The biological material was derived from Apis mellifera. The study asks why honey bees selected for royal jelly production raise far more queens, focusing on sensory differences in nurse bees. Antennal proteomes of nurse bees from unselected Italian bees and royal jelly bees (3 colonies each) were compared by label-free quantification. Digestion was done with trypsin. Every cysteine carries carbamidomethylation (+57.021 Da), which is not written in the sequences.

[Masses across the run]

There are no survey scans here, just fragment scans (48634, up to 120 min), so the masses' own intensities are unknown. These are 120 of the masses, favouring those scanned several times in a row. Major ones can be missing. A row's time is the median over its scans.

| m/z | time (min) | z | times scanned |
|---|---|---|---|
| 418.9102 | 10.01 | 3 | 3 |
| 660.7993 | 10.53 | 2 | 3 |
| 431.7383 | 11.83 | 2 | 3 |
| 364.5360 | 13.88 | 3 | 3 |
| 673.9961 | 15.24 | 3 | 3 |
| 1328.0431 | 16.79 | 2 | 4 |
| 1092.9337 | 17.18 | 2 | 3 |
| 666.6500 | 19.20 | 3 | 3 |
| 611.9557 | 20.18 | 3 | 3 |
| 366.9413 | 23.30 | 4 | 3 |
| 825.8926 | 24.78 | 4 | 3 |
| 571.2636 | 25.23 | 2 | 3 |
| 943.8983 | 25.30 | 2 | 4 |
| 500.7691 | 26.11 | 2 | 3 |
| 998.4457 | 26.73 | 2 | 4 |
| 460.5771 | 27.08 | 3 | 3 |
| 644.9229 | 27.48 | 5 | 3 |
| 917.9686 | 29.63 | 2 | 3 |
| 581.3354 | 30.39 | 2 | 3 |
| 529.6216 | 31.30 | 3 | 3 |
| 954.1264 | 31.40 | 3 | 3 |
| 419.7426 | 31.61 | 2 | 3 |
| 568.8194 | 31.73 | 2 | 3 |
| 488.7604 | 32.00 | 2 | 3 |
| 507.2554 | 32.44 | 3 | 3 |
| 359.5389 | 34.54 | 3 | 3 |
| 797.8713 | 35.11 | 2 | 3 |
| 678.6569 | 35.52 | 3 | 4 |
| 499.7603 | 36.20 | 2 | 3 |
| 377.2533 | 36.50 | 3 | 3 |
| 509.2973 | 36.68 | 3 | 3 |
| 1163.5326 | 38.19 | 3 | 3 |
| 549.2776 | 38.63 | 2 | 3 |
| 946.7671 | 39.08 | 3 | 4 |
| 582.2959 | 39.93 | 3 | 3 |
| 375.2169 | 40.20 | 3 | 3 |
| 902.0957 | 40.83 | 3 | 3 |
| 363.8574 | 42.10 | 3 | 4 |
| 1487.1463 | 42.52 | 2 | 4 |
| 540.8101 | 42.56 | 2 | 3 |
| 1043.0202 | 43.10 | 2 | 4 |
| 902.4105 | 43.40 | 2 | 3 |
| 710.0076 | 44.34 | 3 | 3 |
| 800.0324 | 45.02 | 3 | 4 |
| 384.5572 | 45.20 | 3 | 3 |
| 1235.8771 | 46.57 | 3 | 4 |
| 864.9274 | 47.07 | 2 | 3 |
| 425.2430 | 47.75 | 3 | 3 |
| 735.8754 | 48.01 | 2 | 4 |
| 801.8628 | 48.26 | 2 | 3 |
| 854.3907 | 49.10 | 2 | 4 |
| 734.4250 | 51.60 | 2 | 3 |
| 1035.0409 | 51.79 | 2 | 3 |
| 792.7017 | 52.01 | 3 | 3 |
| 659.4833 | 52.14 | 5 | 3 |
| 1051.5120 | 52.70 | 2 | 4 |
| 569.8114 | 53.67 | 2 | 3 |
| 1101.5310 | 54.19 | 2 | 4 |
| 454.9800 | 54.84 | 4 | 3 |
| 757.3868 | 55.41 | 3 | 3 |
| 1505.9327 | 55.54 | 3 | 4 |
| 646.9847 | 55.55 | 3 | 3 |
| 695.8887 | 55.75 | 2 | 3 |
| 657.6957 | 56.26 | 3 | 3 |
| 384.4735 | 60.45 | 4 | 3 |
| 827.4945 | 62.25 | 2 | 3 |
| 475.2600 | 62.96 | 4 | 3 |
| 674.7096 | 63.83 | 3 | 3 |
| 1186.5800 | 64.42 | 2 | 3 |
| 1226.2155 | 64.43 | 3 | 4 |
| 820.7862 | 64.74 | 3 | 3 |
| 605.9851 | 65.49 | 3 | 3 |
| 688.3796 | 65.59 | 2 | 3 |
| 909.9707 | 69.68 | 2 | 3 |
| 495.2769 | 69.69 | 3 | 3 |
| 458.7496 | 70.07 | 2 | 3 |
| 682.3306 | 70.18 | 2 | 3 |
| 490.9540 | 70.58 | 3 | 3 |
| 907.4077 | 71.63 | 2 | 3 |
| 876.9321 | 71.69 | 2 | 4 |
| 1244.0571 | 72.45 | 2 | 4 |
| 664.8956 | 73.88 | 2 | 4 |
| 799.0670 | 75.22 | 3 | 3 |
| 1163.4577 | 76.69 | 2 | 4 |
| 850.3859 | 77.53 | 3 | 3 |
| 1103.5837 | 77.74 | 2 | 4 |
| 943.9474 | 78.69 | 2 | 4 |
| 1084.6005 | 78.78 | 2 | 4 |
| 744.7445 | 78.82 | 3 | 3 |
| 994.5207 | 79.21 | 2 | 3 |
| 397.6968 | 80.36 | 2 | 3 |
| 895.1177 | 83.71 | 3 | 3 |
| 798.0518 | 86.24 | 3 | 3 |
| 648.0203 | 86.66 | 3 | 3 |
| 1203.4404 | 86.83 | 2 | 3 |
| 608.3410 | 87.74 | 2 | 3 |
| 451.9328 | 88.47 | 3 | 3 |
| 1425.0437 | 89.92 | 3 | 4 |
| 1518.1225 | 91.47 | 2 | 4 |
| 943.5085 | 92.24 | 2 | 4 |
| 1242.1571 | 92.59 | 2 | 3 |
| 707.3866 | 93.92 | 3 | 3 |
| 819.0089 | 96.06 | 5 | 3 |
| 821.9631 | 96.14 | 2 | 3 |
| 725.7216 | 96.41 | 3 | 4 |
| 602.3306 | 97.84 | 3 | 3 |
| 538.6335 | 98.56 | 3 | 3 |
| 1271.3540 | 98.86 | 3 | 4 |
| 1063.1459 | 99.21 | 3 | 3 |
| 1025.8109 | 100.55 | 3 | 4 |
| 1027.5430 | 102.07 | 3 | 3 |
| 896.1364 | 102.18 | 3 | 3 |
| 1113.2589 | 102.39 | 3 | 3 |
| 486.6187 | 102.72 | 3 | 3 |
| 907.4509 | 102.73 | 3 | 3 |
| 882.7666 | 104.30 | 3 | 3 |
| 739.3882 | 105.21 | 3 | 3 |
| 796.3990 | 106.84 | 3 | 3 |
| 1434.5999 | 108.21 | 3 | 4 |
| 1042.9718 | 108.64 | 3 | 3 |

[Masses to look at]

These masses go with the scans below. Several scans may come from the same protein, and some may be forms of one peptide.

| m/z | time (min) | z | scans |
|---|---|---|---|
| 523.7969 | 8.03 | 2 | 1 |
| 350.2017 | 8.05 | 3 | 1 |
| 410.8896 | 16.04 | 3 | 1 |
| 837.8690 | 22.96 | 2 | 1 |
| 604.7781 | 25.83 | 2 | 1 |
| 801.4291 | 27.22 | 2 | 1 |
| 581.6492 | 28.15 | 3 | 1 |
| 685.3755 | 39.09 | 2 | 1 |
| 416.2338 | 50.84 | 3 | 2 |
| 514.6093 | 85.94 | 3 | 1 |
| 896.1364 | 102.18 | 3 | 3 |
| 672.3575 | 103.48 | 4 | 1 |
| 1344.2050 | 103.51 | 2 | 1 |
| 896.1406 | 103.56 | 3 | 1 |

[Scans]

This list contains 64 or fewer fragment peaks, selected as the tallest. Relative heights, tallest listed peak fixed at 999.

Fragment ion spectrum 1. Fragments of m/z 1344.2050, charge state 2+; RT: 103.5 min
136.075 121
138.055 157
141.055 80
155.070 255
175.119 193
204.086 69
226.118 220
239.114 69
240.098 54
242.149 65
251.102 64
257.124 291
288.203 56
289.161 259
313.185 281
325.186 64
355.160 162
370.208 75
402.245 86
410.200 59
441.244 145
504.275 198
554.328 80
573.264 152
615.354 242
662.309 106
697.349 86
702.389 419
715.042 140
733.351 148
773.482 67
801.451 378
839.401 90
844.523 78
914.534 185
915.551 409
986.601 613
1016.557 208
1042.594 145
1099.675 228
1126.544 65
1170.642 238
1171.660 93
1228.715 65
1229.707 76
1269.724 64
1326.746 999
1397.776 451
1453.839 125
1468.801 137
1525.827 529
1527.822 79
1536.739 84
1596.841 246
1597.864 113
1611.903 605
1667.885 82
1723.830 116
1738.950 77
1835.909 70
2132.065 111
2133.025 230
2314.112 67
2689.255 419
Fragment assignments:
imm. Y	136.075
y1	175.119
y2	288.203
b3	313.185
b4	441.244
y4	504.275
b5	554.328
y9	1016.557
y17	1835.909
Call: ALQQLPTVIADNAGYDSAQLISELR selected as M+1
How sure: 0.90
Source protein: T-complex protein 1 subunit beta (409809, A0A7M7R5N3)

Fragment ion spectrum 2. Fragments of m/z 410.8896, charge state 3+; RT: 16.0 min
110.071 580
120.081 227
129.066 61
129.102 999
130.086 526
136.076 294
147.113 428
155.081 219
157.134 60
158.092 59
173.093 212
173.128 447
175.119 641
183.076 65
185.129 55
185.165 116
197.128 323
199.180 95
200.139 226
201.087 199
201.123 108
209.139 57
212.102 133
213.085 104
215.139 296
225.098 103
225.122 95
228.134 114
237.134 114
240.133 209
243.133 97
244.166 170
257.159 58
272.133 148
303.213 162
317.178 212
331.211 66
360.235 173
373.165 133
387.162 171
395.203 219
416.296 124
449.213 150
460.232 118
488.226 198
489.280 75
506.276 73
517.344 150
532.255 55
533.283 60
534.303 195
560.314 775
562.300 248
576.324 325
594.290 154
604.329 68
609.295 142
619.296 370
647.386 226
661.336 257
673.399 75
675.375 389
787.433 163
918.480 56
Fragment assignments:
y1-17	158.092
a2	173.093
y1	175.119
b2-18	183.076
b2	201.087
y2	303.213
y3	360.235
y4	489.280
y5	560.314
y6	673.399
Call: EAEINIAEGKR selected as M+1
How sure: 0.90

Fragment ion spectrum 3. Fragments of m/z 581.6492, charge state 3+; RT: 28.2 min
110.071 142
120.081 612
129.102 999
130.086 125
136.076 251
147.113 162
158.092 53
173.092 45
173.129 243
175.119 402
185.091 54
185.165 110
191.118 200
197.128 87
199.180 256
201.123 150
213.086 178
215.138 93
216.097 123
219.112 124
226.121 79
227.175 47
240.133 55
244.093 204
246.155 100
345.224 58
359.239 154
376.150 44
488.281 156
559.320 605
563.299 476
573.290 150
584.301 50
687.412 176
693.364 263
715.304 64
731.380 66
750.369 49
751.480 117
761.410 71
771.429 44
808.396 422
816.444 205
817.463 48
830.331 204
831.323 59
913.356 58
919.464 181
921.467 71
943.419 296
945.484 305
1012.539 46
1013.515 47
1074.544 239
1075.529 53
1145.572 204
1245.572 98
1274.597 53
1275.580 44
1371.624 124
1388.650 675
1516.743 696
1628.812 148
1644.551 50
Fragment assignments:
y1-17	158.092
y1	175.119
a2	199.180
b2	227.175
y2	246.155
y3	359.239
y4	488.281
y5	559.320
y10^2	573.290
b10-17^2	584.301
y6	687.412
y13-17^2	750.369
y7	816.444
y8	945.484
y9	1074.544
y10	1145.572
y11	1274.597
y12-17	1371.624
y12	1388.650
y13	1516.743
Call: ILKNEAEEEKAEIAR
How sure: 0.99
Source protein: T-complex protein 1 subunit beta (409809, A0A7M7R5N3)

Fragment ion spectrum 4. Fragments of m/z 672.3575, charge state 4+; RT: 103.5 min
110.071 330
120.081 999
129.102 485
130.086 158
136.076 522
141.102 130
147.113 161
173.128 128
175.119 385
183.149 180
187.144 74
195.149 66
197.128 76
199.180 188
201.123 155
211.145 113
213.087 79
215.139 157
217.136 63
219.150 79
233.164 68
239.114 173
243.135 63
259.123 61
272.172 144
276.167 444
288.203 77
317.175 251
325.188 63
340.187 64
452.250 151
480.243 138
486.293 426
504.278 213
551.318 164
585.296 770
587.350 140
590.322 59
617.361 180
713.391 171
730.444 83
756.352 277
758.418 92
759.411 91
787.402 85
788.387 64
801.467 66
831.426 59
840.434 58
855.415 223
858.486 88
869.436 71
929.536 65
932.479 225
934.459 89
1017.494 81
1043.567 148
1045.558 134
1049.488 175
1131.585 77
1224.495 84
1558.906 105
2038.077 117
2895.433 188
Fragment assignments:
imm. Y	136.076
y1	175.119
y2	288.203
y4	504.278
y5	617.361
y6	730.444
y8	929.536
y10	1131.585
Call: ALQQLPTVIADNAGYDSAQLISELR
How sure: 0.90
Source protein: T-complex protein 1 subunit beta (409809, A0A7M7R5N3)
Apparently also in the isolation window: FVEPPDAVLDFWDPIEK (3+, m/z 673.00): y1 147.113, y4 486.293, b7 756.352, y6 787.402, y7 934.459, y8 1049.488

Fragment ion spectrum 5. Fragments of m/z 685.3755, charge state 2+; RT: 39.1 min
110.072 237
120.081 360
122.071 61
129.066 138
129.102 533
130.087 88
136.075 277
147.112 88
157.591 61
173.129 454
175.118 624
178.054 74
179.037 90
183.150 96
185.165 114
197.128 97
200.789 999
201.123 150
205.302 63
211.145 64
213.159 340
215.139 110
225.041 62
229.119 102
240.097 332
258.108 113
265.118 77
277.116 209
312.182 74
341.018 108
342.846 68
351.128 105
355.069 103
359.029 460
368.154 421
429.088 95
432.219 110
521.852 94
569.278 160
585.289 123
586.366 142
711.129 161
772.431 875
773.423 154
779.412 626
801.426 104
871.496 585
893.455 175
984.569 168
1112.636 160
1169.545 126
Fragment assignments:
y1	175.118
b2-18	240.097
b2	258.108
b3-18	368.154
y5	586.366
y7	772.431
y8	871.496
y10	1112.636
Call: EQQLVGEVAQLR
How sure: 0.99
Source protein: Rho-associated protein kinase let-502 (100578506, A0A7M6UX13)
Apparently also in the isolation window: SIFENPIHAADR (2+, m/z 685.35): b2 201.123, y4 432.219, y5 569.278, y7 779.412, y8 893.455

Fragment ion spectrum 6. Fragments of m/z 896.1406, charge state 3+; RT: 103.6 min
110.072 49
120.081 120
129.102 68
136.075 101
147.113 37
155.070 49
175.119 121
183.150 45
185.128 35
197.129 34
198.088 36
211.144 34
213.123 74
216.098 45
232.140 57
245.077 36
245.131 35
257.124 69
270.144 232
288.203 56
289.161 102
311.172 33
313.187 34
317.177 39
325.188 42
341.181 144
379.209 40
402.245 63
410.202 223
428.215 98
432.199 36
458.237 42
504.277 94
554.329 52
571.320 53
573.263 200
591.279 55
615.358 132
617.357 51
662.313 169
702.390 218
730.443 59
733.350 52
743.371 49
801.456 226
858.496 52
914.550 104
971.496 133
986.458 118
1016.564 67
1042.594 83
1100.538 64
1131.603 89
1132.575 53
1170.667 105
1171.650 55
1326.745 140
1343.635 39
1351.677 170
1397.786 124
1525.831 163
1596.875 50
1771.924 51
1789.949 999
Same neutral mass as scan 4, at another charge and at about the same time. Recurring here: scan 4's y1, y2, y4, y5, y6 and y10.
Fragment assignments:
imm. Y	136.075
y1	175.119
b2	185.128
y2	288.203
b3	313.187
y4	504.277
b5	554.329
y5	617.357
y6	730.443
y7	858.496
y9	1016.564
y10	1131.603
y12	1351.677
Call: ALQQLPTVIADNAGYDSAQLISELR
How sure: 0.99
Source protein: T-complex protein 1 subunit beta (409809, A0A7M7R5N3)

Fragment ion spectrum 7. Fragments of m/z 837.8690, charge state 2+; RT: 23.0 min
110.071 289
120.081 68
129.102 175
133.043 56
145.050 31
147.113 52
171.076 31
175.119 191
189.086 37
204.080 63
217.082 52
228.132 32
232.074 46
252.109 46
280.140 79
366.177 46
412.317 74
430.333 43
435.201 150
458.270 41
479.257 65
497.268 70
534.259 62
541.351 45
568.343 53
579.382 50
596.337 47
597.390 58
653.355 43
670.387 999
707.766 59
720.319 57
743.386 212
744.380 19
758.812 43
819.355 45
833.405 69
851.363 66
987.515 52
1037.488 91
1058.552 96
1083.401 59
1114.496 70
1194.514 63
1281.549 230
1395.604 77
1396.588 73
Fragment assignments:
imm. H	110.071
y1	175.119
b3	280.140
y3	435.201
y7	851.363
y11	1194.514
y12	1281.549
y13	1395.604
Call: AAHNSGANTMGLDMER
How sure: 0.90
Source protein: T-complex protein 1 subunit beta (409809, A0A7M7R5N3)

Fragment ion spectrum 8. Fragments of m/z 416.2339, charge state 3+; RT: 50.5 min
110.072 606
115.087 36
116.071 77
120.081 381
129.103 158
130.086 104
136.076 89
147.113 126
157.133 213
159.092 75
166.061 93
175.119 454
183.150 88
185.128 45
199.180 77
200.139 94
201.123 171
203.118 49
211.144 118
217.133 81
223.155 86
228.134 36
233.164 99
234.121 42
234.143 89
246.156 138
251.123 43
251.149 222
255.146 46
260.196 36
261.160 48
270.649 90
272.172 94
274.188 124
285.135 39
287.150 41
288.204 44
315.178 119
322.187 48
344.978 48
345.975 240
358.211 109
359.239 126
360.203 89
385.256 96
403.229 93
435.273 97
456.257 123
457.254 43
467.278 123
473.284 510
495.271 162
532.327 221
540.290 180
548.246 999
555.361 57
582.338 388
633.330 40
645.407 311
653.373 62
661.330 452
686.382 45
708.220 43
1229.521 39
Fragment assignments:
imm. F	120.081
y1	175.119
y2	246.156
b2-17	287.150
y8^3	315.178
y3	359.239
y4-17	456.257
y4	473.284
b4	548.246
a5	633.330
b5	661.330
Call: FREDLLNIAR
How sure: 0.99
Source protein: T-complex protein 1 subunit beta (409809, A0A7M7R5N3)

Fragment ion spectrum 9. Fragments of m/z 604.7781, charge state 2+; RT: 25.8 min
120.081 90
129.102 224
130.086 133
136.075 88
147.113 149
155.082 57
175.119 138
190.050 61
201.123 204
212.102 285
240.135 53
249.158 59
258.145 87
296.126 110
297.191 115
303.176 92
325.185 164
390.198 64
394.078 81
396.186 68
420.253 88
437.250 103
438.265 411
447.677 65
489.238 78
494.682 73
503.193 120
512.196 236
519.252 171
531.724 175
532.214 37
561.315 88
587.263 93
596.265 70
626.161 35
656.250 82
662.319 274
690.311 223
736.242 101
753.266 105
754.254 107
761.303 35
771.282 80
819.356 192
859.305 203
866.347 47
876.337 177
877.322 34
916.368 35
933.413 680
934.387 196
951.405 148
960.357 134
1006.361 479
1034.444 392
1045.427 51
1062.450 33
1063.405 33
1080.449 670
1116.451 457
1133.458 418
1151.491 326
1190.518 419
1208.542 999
Fragment assignments:
y1-18	129.102
y1-17	130.086
y1	147.113
b2	201.123
y2-18	258.145
y3	390.198
p-17^2	596.265
b7	819.356
b8-17	916.368
a9	1034.444
b9	1062.450
p	1208.542
Call: LSNM(ox)EEVNEK
How sure: 0.35
Source protein: MATH and LRR domain-containing protein PFE0570w-like (LOC725298, A0A7M7IFF2), if the peptide is right

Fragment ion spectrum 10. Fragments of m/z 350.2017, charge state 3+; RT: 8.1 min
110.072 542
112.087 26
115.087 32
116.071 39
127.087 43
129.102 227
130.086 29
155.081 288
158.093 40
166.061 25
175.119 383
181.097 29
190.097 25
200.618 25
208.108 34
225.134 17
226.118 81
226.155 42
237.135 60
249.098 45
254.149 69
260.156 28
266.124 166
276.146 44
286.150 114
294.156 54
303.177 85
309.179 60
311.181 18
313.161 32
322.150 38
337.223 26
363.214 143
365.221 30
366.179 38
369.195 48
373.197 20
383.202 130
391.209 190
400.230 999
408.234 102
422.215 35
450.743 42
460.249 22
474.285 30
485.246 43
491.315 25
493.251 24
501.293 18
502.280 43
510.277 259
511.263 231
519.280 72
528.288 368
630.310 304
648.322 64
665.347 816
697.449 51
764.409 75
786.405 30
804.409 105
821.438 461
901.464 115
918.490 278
Fragment assignments:
imm. H	110.072
imm. R-17	112.087
internal PG-28	127.087
internal PG	155.081
y1-17	158.093
y1	175.119
y3^2	200.618
internal QP	226.118
b2	226.155
internal VH	237.135
internal PGV	254.149
b5^2	260.156
internal HQ	266.124
y2-17	286.150
internal GVH	294.156
y2	303.177
b4-17	365.221
y3-17	383.202
internal PGVH	391.209
y3	400.230
internal GVHQ	422.215
b5-18	501.293
b5-17	502.280
y4-18	510.277
y4-17	511.263
y4	528.288
y5-17	648.322
y5	665.347
y6	764.409
y7-17	804.409
y7	821.438
y8-17	901.464
y8	918.490
Call: KPGVHQPQR selected as M+2
How sure: 0.99
Source protein: T-complex protein 1 subunit beta (409809, A0A7M7R5N3)

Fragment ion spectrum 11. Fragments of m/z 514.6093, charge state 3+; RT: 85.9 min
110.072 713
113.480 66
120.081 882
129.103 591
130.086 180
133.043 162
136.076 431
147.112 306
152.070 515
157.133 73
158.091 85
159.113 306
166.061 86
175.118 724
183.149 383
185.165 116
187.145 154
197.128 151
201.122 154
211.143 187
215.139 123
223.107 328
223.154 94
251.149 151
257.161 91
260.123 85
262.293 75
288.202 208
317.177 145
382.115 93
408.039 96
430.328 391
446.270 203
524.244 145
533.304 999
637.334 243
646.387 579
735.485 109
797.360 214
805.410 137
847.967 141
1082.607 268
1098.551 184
Fragment assignments:
imm. H	110.072
imm. C(cam)	133.043
y1-17	158.091
y1	175.118
b2	201.122
y2-17	257.161
internal SAT	260.123
y4	446.270
b5	524.244
y5	533.304
b6	637.334
y6	646.387
b7	797.360
Call: SLHDALCVLSATVR
How sure: 0.99
Source protein: T-complex protein 1 subunit beta (409809, A0A7M7R5N3)

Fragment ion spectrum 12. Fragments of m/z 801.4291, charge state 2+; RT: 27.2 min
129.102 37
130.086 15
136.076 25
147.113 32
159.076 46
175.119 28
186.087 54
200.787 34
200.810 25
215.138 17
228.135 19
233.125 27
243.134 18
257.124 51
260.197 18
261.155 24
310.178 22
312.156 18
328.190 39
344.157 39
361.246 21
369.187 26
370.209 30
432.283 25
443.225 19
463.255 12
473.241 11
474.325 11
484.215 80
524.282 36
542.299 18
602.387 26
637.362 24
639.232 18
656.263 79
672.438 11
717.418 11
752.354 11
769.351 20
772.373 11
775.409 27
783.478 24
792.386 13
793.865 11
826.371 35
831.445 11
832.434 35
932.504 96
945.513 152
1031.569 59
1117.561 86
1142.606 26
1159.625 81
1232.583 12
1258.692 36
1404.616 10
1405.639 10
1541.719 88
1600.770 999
Fragment assignments:
y1-18	129.102
y1-17	130.086
y1	147.113
b2	159.076
y2	260.197
b4	344.157
b5	443.225
y4	474.325
y6	602.387
y7	717.418
y8	831.445
y9	932.504
y10	1031.569
y11-17	1142.606
y11	1159.625
y12	1258.692
Call: SAGQVQVTNDGATILK
How sure: 0.99
Source protein: T-complex protein 1 subunit beta (409809, A0A7M7R5N3)

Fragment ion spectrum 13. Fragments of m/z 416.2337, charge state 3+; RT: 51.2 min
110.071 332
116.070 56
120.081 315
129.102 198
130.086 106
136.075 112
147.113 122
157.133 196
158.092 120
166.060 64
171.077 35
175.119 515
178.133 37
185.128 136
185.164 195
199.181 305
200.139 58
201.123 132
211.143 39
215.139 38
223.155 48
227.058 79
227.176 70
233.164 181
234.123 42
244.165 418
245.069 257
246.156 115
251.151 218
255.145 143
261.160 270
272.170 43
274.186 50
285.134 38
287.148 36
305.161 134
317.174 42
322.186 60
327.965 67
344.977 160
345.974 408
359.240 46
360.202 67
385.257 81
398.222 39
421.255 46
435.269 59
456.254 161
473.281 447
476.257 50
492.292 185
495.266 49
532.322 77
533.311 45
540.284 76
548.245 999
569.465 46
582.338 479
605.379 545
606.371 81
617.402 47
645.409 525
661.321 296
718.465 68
Same precursor as scan 8. Recurring here: that scan's b4, y1, y2, y3 and y4.
Fragment assignments:
imm. F	120.081
y1-17	158.092
y1	175.119
y2	246.156
b2-17	287.148
y3	359.240
y4-17	456.254
y4	473.281
b4	548.245
Call: FREDLLNIAR
How sure: 0.99
Source protein: T-complex protein 1 subunit beta (409809, A0A7M7R5N3)

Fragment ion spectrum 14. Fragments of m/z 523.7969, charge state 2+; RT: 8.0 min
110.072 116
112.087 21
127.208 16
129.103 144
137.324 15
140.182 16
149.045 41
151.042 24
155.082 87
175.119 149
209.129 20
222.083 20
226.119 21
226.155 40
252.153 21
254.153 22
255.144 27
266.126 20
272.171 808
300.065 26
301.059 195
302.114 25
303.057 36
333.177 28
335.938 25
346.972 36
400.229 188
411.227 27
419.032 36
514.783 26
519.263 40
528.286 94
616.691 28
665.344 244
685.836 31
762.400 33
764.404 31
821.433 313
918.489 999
Fragment assignments:
imm. H	110.072
imm. R-17	112.087
internal PG	155.082
y1	175.119
b2-17	209.129
internal QP	226.119
b2	226.155
internal HQ	266.126
y5^2	333.177
y3	400.229
y7^2	411.227
p-18^2	514.783
internal PGVHQ	519.263
y4	528.286
y5	665.344
y6	764.404
y7	821.433
y8	918.489
Call: KPGVHQPQR
How sure: 0.98
Source protein: T-complex protein 1 subunit beta (409809, A0A7M7R5N3)

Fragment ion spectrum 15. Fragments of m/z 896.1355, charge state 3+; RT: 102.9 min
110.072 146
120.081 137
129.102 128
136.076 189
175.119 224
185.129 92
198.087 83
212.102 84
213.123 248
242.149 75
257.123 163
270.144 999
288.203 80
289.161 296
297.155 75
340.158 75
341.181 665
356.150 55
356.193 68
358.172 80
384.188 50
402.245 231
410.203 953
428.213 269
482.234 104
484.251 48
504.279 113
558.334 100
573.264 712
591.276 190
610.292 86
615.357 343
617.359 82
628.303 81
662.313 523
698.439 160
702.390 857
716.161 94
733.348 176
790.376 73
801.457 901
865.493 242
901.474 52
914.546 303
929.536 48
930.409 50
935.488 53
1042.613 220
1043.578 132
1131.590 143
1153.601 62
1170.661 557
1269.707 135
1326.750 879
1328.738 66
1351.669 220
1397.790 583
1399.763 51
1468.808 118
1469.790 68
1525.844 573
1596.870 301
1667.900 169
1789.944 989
The same precursor as scan 6. Recurring here: that scan's b2, y1, y2, y4, y5, y10 and y12.
Fragment assignments:
imm. Y	136.076
y1	175.119
b2	185.129
y2	288.203
y4	504.279
y5	617.359
y8	929.536
y10	1131.590
y12	1351.669
Call: ALQQLPTVIADNAGYDSAQLISELR
How sure: 0.90
Source protein: T-complex protein 1 subunit beta (409809, A0A7M7R5N3)

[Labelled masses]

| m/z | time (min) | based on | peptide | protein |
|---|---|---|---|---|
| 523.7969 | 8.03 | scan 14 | KPGVHQPQR | T-complex protein 1 subunit beta (A0A7M7R5N3) |
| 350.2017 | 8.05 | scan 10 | KPGVHQPQR selected as M+2 | T-complex protein 1 subunit beta (A0A7M7R5N3) |
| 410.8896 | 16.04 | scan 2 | EAEINIAEGKR selected as M+1 | - |
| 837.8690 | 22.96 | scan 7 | AAHNSGANTMGLDMER | T-complex protein 1 subunit beta (A0A7M7R5N3) |
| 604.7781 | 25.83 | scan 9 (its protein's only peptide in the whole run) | LSNM(ox)EEVNEK (only a guess) | MATH and LRR domain-containing protein PFE0570w-like (A0A7M7IFF2), if the peptide is right (rests on one peptide) |
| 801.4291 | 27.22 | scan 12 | SAGQVQVTNDGATILK | T-complex protein 1 subunit beta (A0A7M7R5N3) |
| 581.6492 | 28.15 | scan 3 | ILKNEAEEEKAEIAR | T-complex protein 1 subunit beta (A0A7M7R5N3) |
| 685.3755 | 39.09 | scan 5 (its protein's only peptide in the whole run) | EQQLVGEVAQLR | Rho-associated protein kinase let-502 (A0A7M6UX13) (rests on one peptide) |
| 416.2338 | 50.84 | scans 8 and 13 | FREDLLNIAR | T-complex protein 1 subunit beta (A0A7M7R5N3) |
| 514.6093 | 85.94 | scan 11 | SLHDALCVLSATVR | T-complex protein 1 subunit beta (A0A7M7R5N3) |
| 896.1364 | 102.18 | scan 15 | ALQQLPTVIADNAGYDSAQLISELR | T-complex protein 1 subunit beta (A0A7M7R5N3) |
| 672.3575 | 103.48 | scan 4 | ALQQLPTVIADNAGYDSAQLISELR | T-complex protein 1 subunit beta (A0A7M7R5N3) |
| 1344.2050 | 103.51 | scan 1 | ALQQLPTVIADNAGYDSAQLISELR selected as M+1 | T-complex protein 1 subunit beta (A0A7M7R5N3) |
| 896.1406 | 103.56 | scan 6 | ALQQLPTVIADNAGYDSAQLISELR | T-complex protein 1 subunit beta (A0A7M7R5N3) |

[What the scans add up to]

- Scans 1, 3, 4, 6, 7, 8, 10, 11, 12, 13, 14 and 15: 7 peptides of T-complex protein 1 subunit beta (409809, A0A7M7R5N3). These scans cover residues 9-23, 56-71, 154-163, 222-230, 388-401 and 441-481 of its 534 residues.